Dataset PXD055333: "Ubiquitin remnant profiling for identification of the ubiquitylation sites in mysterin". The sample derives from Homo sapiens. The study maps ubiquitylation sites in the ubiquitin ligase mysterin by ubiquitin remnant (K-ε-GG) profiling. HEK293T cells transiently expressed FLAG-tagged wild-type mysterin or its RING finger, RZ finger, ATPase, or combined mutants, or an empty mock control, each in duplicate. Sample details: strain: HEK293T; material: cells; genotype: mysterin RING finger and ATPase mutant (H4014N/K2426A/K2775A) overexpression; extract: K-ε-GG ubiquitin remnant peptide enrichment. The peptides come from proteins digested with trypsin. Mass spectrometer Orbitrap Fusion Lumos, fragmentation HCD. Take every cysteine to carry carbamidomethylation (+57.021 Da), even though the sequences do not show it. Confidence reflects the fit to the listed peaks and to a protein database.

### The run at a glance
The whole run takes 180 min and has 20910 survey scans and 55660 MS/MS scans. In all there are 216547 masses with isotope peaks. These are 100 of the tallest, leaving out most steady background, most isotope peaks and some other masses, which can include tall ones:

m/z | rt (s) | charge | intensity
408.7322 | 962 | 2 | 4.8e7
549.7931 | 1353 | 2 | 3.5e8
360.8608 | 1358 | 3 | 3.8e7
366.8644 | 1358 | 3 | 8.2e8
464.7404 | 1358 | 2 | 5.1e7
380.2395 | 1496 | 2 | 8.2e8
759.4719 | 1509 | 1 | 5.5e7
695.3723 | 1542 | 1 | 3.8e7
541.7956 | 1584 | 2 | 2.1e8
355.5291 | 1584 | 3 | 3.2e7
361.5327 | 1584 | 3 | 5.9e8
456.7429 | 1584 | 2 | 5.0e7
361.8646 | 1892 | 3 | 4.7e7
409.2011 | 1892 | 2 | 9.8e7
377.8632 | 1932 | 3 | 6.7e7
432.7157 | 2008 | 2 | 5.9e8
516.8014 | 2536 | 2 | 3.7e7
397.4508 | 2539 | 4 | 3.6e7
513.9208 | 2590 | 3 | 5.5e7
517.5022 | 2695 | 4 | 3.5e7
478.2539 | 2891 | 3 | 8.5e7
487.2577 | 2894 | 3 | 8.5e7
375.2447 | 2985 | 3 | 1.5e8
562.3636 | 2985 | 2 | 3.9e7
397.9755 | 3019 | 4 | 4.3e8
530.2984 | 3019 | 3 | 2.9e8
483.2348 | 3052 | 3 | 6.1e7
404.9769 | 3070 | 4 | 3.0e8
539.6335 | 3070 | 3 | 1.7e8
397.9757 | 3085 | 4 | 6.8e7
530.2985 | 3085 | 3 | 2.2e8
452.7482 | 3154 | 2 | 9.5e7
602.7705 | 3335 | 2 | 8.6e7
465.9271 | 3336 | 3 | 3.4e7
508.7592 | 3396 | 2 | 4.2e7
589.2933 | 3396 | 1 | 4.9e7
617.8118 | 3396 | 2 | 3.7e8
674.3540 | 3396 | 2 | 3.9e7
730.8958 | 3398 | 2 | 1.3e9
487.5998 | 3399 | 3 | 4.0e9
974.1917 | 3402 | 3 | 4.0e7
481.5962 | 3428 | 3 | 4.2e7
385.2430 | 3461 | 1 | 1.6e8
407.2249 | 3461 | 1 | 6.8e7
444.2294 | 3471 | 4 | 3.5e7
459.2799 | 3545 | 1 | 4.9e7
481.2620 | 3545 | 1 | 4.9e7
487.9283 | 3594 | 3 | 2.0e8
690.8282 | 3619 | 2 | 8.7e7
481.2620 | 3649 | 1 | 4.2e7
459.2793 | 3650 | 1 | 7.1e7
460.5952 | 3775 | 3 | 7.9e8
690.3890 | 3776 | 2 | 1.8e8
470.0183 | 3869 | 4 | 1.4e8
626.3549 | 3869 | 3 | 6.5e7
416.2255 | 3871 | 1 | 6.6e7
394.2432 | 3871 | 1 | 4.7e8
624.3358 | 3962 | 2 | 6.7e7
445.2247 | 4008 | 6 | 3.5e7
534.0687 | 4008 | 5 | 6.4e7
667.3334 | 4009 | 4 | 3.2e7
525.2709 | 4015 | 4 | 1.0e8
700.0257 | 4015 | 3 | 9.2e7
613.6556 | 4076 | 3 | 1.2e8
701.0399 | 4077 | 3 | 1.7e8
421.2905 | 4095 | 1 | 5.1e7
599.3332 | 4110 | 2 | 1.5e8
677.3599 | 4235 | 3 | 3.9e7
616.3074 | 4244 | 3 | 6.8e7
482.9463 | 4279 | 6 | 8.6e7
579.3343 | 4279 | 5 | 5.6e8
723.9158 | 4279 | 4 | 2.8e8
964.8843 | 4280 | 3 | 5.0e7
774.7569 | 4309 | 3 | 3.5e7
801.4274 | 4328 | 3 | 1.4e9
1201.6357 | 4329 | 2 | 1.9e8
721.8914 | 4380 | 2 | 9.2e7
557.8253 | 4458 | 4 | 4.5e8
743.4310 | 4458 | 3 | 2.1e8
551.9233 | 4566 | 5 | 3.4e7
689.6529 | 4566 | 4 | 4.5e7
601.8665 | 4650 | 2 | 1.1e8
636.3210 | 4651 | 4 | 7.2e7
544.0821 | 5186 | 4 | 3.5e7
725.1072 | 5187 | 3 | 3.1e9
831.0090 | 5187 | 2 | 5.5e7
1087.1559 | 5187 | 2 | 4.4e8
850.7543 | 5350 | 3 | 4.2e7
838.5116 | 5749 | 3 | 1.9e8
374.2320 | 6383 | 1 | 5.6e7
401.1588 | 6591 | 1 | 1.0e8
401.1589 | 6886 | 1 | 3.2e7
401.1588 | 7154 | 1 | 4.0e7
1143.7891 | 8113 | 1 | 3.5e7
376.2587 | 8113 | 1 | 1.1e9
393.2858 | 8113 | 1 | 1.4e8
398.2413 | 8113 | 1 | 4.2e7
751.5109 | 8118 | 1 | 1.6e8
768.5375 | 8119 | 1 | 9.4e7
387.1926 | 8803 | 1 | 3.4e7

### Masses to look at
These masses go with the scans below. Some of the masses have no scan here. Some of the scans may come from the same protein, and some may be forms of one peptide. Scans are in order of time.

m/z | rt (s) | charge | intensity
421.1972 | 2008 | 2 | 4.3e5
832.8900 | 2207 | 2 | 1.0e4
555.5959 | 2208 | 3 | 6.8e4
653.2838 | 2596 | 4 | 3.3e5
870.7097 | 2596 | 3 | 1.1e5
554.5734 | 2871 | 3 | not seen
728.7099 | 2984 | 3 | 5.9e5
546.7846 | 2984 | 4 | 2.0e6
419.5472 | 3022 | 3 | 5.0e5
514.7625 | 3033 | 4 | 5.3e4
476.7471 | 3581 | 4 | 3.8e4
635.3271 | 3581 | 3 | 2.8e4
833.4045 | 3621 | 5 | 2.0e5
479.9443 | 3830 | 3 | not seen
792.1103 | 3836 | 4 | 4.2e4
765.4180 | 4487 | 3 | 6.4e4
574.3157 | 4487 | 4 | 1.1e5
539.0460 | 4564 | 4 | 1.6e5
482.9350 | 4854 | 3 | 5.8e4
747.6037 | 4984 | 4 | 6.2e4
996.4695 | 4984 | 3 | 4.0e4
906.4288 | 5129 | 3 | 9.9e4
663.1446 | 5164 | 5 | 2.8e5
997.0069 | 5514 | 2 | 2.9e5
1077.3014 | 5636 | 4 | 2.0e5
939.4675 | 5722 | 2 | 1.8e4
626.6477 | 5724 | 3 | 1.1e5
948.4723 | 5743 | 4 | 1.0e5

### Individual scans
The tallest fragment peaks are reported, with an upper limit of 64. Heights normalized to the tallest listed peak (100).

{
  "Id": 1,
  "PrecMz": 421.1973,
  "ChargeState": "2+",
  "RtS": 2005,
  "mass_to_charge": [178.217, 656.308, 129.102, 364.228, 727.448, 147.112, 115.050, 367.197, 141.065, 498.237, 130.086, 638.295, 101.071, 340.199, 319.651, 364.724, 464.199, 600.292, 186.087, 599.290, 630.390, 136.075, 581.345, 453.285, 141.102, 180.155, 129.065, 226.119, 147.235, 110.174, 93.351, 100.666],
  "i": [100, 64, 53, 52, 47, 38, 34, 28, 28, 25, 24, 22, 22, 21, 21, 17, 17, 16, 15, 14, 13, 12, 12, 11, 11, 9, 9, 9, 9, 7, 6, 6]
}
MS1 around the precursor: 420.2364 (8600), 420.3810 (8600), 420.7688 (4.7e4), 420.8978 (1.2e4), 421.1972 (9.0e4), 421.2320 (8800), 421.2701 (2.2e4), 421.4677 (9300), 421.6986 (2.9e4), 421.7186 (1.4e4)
Interpreted peaks: 115.050 b(2) | 129.102 y(1)-H2O | 130.086 y(1)-NH3 | 136.075 immonium Y | 147.112 y(1) | 186.087 b(3) | 319.651 y(6)-H2O²⁺ | 367.197 y(3) | 498.237 y(4) | 599.290 y(5) | 638.295 y(6)-H2O | 656.308 y(6)
Sequences that fit: {"GGAGTMGYK": 0.99}
Source protein: Protein LIAT1 (LIAT1, Q6ZQX7)

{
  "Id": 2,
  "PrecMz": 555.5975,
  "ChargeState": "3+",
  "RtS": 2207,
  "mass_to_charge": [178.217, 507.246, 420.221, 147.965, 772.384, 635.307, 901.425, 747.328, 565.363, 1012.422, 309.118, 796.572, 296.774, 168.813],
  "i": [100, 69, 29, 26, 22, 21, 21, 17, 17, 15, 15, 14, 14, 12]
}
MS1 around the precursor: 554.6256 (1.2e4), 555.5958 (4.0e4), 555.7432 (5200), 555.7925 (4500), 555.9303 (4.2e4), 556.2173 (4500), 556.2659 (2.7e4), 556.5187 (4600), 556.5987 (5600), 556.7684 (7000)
Interpreted peaks: 420.221 y(4) | 507.246 y(5) | 635.307 y(6) | 747.328 y(7)-NH3 | 772.384 b(6) | 901.425 b(7)
Sequences that fit: {"TK(gg)EGLEEEQSTSGR": 0.90}
Source protein: ATP-binding cassette sub-family C member 10 (ABCC10, Q5T3U5)

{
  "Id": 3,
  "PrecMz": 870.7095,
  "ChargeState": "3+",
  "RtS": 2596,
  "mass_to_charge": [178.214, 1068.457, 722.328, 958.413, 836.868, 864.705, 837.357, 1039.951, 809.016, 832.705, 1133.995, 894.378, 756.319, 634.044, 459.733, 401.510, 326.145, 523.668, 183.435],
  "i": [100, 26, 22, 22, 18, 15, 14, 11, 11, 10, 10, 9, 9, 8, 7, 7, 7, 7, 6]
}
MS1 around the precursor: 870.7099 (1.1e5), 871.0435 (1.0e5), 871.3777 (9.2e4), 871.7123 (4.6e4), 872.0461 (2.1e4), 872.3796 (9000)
Interpreted peaks: 326.145 b(5)-H2O | 722.328 y(14)²⁺ | 809.016 y(23)³⁺ | 836.868 y(16)²⁺ | 864.705 p-H2O³⁺ | 894.378 y(17)²⁺ | 958.413 y(18)²⁺ | 1039.951 y(19)²⁺ | 1068.457 y(20)²⁺ | 1133.995 y(21)²⁺
Sequences that fit: {"GGAGTMGYKDNDGEEEEREGGAAGPR": 0.90}
Source protein: Protein LIAT1 (LIAT1, Q6ZQX7)

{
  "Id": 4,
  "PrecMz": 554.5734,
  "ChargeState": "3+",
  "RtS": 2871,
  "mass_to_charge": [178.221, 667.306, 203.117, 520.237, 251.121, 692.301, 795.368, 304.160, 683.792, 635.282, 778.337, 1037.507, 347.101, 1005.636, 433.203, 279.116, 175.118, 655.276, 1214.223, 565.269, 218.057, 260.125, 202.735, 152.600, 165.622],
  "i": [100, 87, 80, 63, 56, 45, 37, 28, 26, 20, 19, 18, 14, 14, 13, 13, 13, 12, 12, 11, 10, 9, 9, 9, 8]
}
Interpreted peaks: 175.118 y(1) | 218.057 CG internal | 251.121 a(2) | 279.116 b(2) | 304.160 y(2) | 347.101 CGE internal | 433.203 y(3) | 520.237 y(4) | 667.306 y(5) | 683.792 y(10)-NH3²⁺ | 692.301 y(10)²⁺ | 778.337 y(6)-NH3 | 795.368 y(6) | 1037.507 y(7)
Sequences that fit: {"FMCGEK(gg)QFSEER": 0.99}
Source protein: Flap endonuclease 1 (FEN1, P39748)

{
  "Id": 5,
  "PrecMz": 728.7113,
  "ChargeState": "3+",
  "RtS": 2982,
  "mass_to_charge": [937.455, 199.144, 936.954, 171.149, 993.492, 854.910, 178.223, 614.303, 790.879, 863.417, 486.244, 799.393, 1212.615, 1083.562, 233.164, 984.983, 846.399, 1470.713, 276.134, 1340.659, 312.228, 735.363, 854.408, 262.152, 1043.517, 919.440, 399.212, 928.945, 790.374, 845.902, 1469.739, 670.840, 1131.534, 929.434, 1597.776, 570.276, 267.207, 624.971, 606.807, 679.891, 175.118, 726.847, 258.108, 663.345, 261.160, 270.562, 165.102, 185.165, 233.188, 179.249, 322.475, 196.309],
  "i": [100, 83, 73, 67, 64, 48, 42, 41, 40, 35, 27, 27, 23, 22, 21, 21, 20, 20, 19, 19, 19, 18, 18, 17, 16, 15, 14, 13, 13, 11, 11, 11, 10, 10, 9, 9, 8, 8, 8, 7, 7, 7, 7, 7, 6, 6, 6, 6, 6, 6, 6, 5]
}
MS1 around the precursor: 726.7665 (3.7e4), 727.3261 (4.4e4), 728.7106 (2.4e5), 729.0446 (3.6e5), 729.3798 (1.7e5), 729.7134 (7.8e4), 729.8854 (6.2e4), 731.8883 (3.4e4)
Interpreted peaks: 171.149 a(2) | 175.118 y(1) | 199.144 b(2) | 233.164 IF-CO internal | 258.108 QE internal | 261.160 IF internal | 262.152 y(2) | 276.134 FQ internal | 312.228 b(3) | 399.212 y(3) | 486.244 y(4) | 606.807 y(9)²⁺ | 614.303 y(5) | 624.971 y(14)³⁺ | 670.840 y(10)²⁺ | 726.847 y(11)-NH3²⁺ | 735.363 y(11)²⁺ | 790.374 y(12)-H2O²⁺ | 790.879 y(12)-NH3²⁺ | 799.393 y(12)²⁺ | 854.408 y(13)-H2O²⁺ | 854.910 y(13)-NH3²⁺ | 863.417 y(13)²⁺ | 936.954 y(14)²⁺ | 937.455 y(14)²⁺ isotope | 984.983 y(15)-NH3²⁺ | 993.492 y(15)²⁺ | 1083.562 y(8) | 1212.615 y(9) | 1340.659 y(10) | 1597.776 y(12)
Sequences that fit: {"VVIFQQEQENK(gg)IQSHSR": 0.99}
Source protein: Serine/threonine-protein phosphatase 2A 55 kDa regulatory subunit B alpha isoform (PPP2R2A, P63151)

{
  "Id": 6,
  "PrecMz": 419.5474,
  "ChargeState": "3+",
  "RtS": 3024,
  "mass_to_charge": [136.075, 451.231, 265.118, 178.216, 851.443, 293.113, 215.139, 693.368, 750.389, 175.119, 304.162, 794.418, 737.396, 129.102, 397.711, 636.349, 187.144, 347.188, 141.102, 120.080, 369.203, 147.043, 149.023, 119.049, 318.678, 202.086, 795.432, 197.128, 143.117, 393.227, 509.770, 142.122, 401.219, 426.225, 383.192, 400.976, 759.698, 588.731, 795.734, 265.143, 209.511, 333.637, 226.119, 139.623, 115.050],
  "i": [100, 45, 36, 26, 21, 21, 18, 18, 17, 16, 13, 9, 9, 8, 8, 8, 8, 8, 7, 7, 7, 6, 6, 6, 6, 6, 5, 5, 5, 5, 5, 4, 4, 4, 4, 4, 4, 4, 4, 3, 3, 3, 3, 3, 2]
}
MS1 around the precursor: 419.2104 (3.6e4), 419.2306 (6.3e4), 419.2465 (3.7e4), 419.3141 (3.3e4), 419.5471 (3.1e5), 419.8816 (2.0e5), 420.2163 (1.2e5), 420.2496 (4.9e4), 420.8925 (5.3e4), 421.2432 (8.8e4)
Interpreted peaks: 120.080 immonium F | 136.075 immonium Y | 175.119 y(1) | 187.144 LT-CO internal | 197.128 LT-H2O internal | 215.139 LT internal | 226.119 y(3)²⁺ | 265.118 a(2) | 293.113 b(2) | 304.162 y(2) | 347.188 y(4)²⁺ | 426.225 y(6)²⁺ | 451.231 y(3) | 693.368 y(4) | 750.389 y(5) | 851.443 y(6)
Sequences that fit: {"YELTGK(gg)FER": 0.99}
Source protein: Annexin A6 (ANXA6, P08133)

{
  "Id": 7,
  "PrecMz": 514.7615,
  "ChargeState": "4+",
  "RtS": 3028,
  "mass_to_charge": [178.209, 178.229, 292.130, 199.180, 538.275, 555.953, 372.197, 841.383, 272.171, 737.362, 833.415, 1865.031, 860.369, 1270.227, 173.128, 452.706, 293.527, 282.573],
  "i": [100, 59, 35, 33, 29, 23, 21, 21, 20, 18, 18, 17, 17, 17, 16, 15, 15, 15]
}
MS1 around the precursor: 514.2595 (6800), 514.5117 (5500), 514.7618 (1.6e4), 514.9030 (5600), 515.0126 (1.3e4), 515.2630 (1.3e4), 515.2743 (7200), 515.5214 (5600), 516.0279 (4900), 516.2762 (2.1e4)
Interpreted peaks: 292.130 b(2) | 538.275 y(4) | 833.415 b(13)²⁺
Sequences that fit: {"YQEEVPVYVPKWM(ox)PFK": 0.40}
Source protein: Centromere/kinetochore protein zw10 homolog (ZW10, O43264), if the peptide is right

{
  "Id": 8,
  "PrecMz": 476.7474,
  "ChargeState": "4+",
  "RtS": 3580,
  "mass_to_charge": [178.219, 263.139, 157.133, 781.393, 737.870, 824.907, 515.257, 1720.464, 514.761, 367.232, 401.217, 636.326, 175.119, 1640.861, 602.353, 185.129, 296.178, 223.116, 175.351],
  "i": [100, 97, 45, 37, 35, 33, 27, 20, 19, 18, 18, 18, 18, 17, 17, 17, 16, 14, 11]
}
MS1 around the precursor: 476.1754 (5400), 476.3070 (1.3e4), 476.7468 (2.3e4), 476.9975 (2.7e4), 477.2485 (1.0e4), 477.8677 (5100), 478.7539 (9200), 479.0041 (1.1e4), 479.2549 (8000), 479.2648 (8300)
Interpreted peaks: 157.133 a(2) | 175.119 y(1) | 185.129 b(2) | 514.761 y(7)²⁺ | 737.870 y(10)²⁺ | 781.393 y(11)²⁺ | 824.907 y(12)²⁺
Sequences that fit: {"ALASSGFK(gg)YLEYERR": 0.90}
Source protein: Interferon regulatory factor 2-binding protein 1 (IRF2BP1, Q8IU81)

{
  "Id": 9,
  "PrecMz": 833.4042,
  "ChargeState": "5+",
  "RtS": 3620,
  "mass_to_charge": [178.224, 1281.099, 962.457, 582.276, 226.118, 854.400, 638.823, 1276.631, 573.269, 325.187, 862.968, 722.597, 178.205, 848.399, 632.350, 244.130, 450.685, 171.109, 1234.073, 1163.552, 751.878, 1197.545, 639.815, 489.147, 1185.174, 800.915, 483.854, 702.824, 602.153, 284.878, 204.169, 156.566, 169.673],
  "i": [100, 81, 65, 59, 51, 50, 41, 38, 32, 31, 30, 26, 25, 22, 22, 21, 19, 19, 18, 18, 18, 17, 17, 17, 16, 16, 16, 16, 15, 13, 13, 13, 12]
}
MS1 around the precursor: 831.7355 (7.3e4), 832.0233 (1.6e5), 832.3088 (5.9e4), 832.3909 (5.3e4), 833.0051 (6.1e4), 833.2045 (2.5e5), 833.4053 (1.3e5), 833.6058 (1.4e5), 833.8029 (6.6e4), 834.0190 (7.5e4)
Interpreted peaks: 226.118 PQ internal | 325.187 PQV internal | 573.269 b(11)-H2O²⁺ | 582.276 b(11)²⁺ | 632.350 y(5) | 638.823 b(12)²⁺ | 800.915 b(15)²⁺ | 854.400 y(23)³⁺ | 962.457 y(26)³⁺ | 1163.552 b(11) | 1276.631 b(12) | 1281.099 y(23)²⁺
Sequences that fit: {"SDVTHHAVTSQLPQVPAGAGSRPIGEQEEEEYETK(gg)GGR isolated at M+2": 0.60}
Source protein: E3 ubiquitin-protein ligase HECTD1 (HECTD1, Q9ULT8), if the peptide is right

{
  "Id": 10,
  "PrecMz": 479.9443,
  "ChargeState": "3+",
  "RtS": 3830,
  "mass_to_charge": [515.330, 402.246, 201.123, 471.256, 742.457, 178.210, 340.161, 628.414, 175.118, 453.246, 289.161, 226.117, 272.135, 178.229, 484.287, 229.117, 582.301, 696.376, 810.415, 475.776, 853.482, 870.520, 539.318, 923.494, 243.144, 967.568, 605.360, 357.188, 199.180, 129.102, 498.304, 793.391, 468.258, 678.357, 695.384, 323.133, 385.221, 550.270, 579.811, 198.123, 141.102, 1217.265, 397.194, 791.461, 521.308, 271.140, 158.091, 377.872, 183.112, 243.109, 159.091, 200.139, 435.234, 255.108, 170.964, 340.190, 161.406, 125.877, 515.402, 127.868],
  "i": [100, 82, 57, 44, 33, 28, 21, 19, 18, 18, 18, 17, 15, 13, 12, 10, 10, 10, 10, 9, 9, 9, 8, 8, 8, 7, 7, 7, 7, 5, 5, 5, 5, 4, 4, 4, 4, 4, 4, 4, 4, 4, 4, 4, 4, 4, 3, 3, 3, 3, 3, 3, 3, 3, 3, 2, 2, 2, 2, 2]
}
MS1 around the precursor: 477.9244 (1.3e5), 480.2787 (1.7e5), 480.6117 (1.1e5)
Interpreted peaks: 158.091 y(1)-NH3 | 175.118 y(1) | 198.123 PQ-CO internal | 201.123 a(2) | 226.117 PQ internal | 229.117 b(2) | 243.109 QN internal | 272.135 y(2)-NH3 | 289.161 y(2) | 340.161 PQN internal | 385.221 y(3)-NH3 | 397.194 b(6)-NH3²⁺ | 402.246 y(3) | 453.246 b(3)-H2O | 468.258 K(gg)PQ internal | 471.256 b(3) | 475.776 y(8)-NH3²⁺ | 484.287 y(8)²⁺ | 498.304 y(4)-NH3 | 515.330 y(4) | 582.301 K(gg)PQN internal | 605.360 y(9)²⁺ | 628.414 y(5) | 678.357 b(5)-H2O | 742.457 y(6) | 793.391 b(6)-NH3 | 810.415 b(6) | 853.482 y(7)-NH3 | 870.520 y(7) | 923.494 b(7) | 967.568 y(8)
Sequences that fit: {"DLK(gg)PQNLLINR": 0.99}
Source protein: Cyclin-dependent kinase 5 (CDK5, Q00535)

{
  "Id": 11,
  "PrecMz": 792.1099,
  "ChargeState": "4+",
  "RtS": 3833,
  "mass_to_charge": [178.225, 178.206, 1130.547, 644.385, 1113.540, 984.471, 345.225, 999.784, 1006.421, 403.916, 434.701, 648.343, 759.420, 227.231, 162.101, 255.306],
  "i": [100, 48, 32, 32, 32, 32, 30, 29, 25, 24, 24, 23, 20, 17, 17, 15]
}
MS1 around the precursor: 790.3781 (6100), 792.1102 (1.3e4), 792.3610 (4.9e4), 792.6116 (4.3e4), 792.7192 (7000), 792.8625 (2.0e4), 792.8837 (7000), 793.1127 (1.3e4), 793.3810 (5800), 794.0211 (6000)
Interpreted peaks: 345.225 y(3) | 644.385 y(5) | 1006.421 y(16)²⁺ | 1113.540 y(9)-NH3 | 1130.547 y(9)
Sequences that fit: {"VAPYRPDQQVEEDDDFMDENQGK(gg)GIR": 0.60}
Source protein: Transcription elongation factor SPT6 (SUPT6H, Q7KZ85), if the peptide is right

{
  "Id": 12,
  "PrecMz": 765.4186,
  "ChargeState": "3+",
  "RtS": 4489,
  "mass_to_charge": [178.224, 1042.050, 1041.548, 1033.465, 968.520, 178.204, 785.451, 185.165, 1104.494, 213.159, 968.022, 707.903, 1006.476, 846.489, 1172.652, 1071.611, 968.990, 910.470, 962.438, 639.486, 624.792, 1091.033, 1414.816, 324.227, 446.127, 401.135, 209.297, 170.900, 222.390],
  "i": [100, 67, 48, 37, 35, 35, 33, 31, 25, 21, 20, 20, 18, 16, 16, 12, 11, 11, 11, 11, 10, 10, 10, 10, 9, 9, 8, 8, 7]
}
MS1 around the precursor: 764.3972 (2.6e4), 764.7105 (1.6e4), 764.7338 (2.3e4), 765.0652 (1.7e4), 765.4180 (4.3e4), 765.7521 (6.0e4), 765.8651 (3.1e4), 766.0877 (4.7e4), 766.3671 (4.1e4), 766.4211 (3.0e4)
Interpreted peaks: 185.165 a(2) | 213.159 b(2) | 707.903 y(12)²⁺ | 785.451 y(7) | 968.022 y(16)²⁺ | 968.520 y(16)²⁺ isotope | 1041.548 y(17)²⁺ | 1042.050 y(17)²⁺ isotope | 1071.611 y(10) | 1172.652 y(11) | 1414.816 y(12)
Sequences that fit: {"LVFDEYLK(gg)TTGKPIEASIR": 0.90}
Source protein: Annexin A6 (ANXA6, P08133)

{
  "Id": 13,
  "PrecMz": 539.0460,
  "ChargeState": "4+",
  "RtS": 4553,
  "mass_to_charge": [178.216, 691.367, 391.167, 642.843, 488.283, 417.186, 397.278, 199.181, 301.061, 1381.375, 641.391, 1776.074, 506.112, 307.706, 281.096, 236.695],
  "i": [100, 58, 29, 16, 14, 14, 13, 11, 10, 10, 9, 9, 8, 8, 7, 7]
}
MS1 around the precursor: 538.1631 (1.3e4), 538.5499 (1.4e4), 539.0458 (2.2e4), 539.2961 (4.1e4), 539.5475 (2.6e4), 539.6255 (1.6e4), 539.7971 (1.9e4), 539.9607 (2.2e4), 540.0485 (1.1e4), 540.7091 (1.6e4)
Interpreted peaks: 199.181 a(2) | 397.278 b(4) | 642.843 y(10)²⁺ | 691.367 y(11)²⁺
Sequences that fit: {"LILGLMMPPAHYDAK(gg)QLK": 0.45, "LILGLMMPPAHYDAKQLK(gg)": 0.15}
Source protein: Annexin A6 (ANXA6, P08133), if the peptide is right

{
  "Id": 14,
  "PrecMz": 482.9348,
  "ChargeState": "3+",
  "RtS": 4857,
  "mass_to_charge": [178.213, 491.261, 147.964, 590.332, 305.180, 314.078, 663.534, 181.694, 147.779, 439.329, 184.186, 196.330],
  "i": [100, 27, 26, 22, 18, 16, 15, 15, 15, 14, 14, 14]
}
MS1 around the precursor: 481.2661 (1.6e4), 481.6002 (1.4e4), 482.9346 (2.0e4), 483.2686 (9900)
Interpreted peaks: 305.180 y(3) | 491.261 y(4) | 590.332 y(5)
Sequences that fit: {"ALK(gg)FPWVWTGK": 0.90}
Source protein: Sacsin (SACS, Q9NZJ4)

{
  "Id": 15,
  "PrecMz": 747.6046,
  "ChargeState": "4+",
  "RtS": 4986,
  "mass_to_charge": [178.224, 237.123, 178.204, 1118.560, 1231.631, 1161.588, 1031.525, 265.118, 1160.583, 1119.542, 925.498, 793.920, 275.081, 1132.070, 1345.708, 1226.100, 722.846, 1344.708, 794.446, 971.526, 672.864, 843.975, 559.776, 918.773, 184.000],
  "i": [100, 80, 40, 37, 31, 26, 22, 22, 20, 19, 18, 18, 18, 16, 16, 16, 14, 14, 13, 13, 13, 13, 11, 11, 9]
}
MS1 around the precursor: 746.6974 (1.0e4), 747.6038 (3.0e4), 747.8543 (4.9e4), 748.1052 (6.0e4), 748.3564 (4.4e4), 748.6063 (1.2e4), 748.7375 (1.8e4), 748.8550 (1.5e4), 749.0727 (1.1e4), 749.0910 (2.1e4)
Interpreted peaks: 237.123 a(2) | 265.118 b(2) | 275.081 GGC internal | 559.776 y(10)²⁺ | 672.864 y(12)²⁺ | 793.920 y(13)²⁺ | 1031.525 y(9) | 1118.560 y(10) | 1132.070 y(19)²⁺ | 1160.583 y(20)²⁺ | 1231.631 y(11) | 1344.708 y(12) | 1345.708 y(12) isotope
Sequences that fit: {"TYGGCEGPDAMYVK(gg)LISSDGHEFIVK": 0.90}
Source protein: Elongin-C (ELOC, Q15369)

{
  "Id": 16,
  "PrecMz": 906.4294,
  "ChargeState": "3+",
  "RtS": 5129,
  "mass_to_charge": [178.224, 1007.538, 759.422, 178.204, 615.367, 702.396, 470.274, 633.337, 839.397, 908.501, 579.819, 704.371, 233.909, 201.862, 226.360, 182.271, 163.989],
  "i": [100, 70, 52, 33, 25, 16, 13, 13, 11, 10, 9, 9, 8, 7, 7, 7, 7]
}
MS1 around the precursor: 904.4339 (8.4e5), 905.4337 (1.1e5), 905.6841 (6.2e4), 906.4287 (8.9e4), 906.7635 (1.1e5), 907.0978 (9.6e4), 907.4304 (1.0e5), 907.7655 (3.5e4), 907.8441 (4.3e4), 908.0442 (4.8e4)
Interpreted peaks: 470.274 b(4) | 615.367 y(5) | 633.337 b(5) | 702.396 y(6) | 704.371 b(6) | 759.422 y(7) | 1007.538 y(9)
Sequences that fit: {"AGK(gg)VYAAATEDMDCLTFGSPVLMR": 0.90}
Source protein: Flap endonuclease 1 (FEN1, P39748)

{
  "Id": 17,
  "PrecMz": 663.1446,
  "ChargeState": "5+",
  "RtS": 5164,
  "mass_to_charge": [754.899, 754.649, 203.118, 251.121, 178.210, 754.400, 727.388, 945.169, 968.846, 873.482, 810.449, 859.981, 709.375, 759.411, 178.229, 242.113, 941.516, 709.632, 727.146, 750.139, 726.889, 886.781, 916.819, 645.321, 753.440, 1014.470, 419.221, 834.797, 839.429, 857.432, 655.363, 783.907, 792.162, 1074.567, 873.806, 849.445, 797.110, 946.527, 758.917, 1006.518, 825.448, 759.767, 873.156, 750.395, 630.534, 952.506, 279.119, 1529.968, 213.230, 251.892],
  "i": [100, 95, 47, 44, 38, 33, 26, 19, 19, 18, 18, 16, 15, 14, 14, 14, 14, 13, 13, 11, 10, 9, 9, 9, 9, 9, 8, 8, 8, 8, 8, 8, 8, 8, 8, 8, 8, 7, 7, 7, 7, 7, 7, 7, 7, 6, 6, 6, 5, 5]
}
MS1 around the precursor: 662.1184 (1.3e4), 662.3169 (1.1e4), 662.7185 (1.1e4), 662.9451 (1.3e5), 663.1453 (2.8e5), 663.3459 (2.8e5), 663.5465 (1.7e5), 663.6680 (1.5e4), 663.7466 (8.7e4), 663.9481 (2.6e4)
Interpreted peaks: no assignments
Sequences that fit: unassigned

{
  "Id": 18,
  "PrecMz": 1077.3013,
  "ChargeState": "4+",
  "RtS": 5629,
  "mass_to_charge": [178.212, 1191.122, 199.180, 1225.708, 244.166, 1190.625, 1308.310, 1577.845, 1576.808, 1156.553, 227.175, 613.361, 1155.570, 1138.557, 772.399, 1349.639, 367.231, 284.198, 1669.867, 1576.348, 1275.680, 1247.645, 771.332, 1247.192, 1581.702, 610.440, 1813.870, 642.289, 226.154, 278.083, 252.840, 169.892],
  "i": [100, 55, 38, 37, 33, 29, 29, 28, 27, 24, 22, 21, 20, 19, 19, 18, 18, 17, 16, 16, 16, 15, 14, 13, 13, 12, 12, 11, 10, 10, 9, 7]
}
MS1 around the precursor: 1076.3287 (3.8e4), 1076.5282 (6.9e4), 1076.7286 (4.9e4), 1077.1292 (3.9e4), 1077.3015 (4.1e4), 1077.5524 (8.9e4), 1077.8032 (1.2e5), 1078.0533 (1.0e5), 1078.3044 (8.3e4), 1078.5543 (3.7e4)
Interpreted peaks: 199.180 a(2) | 226.154 y(2)-H2O | 227.175 b(2) | 244.166 y(2) | 284.198 b(3) | 367.231 b(4)-H2O | 613.361 y(12)²⁺ | 771.332 PTEEQW internal | 772.399 PSMTK(gg)L internal | 1138.557 b(10)-NH3 | 1155.570 b(10) | 1190.625 y(21)²⁺ | 1191.122 y(21)²⁺ isotope | 1225.708 y(12) | 1813.870 b(15)
Sequences that fit: {"LLGTPTEEQWPSMTK(gg)LPDYKPYPMYPATTSLVNVVPK": 0.35, "LLGTPTEEQWPSMTKLPDYK(gg)PYPMYPATTSLVNVVPK": 0.25}
Source protein: Cyclin-dependent kinase 5 (CDK5, Q00535), if the peptide is right

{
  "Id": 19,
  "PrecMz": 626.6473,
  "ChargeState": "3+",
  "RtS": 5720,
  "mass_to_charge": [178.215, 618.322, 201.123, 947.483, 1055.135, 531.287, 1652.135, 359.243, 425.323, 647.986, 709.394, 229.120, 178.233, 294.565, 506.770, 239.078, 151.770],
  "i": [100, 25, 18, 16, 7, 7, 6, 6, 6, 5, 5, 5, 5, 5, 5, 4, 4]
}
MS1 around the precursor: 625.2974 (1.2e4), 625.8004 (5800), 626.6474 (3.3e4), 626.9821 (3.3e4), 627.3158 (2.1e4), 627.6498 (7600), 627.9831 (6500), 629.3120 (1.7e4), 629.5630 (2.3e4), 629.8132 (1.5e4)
Interpreted peaks: 201.123 a(2) | 229.120 b(2) | 359.243 y(3) | 531.287 y(5) | 618.322 y(6) | 947.483 y(9)
Sequences that fit: {"DLMTDLK(gg)SEISGDLAR": 0.90}
Source protein: Annexin A6 (ANXA6, P08133)

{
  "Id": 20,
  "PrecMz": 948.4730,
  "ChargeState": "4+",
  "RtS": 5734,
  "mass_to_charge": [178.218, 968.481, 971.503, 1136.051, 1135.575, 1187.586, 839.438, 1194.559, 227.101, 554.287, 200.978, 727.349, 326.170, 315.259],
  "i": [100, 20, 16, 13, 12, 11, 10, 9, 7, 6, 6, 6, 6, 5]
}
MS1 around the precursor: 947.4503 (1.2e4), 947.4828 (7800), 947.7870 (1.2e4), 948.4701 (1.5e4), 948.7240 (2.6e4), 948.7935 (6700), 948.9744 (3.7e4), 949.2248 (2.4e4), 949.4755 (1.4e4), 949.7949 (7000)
Interpreted peaks: 326.170 PEV internal | 839.438 b(7) | 968.481 b(8) | 971.503 y(8) | 1135.575 y(18)²⁺ | 1187.586 y(10) | 1194.559 b(10)
Sequences that fit: {"EAHQLFLEPEVLDPESVELK(gg)WSEPNEEELIK": 0.60}
Source protein: Flap endonuclease 1 (FEN1, P39748), if the peptide is right

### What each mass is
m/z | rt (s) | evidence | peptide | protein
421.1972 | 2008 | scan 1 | GGAGTMGYK | LIAT1
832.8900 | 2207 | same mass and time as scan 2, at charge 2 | TK(gg)EGLEEEQSTSGR | ABCC10
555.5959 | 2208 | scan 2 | TK(gg)EGLEEEQSTSGR | ABCC10
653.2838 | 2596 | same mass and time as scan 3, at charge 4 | GGAGTMGYKDNDGEEEEREGGAAGPR | LIAT1
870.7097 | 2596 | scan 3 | GGAGTMGYKDNDGEEEEREGGAAGPR | LIAT1
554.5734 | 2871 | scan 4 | FMCGEK(gg)QFSEER | FEN1
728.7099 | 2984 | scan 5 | VVIFQQEQENK(gg)IQSHSR | PPP2R2A
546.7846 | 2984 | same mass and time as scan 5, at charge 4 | VVIFQQEQENK(gg)IQSHSR | PPP2R2A
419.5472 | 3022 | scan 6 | YELTGK(gg)FER | ANXA6
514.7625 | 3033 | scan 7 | YQEEVPVYVPKWM(ox)PFK (only a guess) | ZW10, if the peptide is right
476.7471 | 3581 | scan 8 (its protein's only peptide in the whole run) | ALASSGFK(gg)YLEYERR | IRF2BP1 (rests on one peptide)
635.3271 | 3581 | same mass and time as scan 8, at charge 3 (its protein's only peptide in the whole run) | ALASSGFK(gg)YLEYERR | IRF2BP1 (rests on one peptide)
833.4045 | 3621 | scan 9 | SDVTHHAVTSQLPQVPAGAGSRPIGEQEEEEYETK(gg)GGR isolated at M+2 (uncertain) | HECTD1, if the peptide is right
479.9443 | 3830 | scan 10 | DLK(gg)PQNLLINR | CDK5
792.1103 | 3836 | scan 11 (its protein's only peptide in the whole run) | VAPYRPDQQVEEDDDFMDENQGK(gg)GIR (uncertain) | SUPT6H, if the peptide is right (rests on one peptide)
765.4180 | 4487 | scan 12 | LVFDEYLK(gg)TTGKPIEASIR | ANXA6
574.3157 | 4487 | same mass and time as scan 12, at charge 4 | LVFDEYLK(gg)TTGKPIEASIR | ANXA6
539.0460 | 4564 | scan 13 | LILGLMMPPAHYDAK(gg)QLK (only a guess) | ANXA6, if the peptide is right
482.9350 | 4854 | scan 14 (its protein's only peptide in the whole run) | ALK(gg)FPWVWTGK | SACS (rests on one peptide)
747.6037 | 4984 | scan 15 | TYGGCEGPDAMYVK(gg)LISSDGHEFIVK | ELOC
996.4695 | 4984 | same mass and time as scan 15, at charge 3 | TYGGCEGPDAMYVK(gg)LISSDGHEFIVK | ELOC
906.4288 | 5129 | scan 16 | AGK(gg)VYAAATEDMDCLTFGSPVLMR | FEN1
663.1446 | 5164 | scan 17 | unlabelled | -
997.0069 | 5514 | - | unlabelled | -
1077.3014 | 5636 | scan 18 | LLGTPTEEQWPSMTK(gg)LPDYKPYPMYPATTSLVNVVPK (only a guess) | CDK5, if the peptide is right
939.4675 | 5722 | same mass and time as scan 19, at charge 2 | DLMTDLK(gg)SEISGDLAR | ANXA6
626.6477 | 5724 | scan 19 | DLMTDLK(gg)SEISGDLAR | ANXA6
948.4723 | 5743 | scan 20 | EAHQLFLEPEVLDPESVELK(gg)WSEPNEEELIK (uncertain) | FEN1, if the peptide is right

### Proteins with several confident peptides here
- Scans 1 and 3: 2 peptides of Protein LIAT1 (LIAT1, Q6ZQX7). These scans cover residues 41-66 of its 453 residues.
- Scans 4 and 16: 2 peptides of Flap endonuclease 1 (FEN1, P39748). These scans cover residues 169-192 and 309-320 of its 380 residues. Scan 20 may belong here too.
- Scans 6, 12 and 19: 3 peptides of Annexin A6 (ANXA6, P08133). These scans cover residues 76-84, 213-231 and 412-427 of its 673 residues. Scan 13 may belong here too.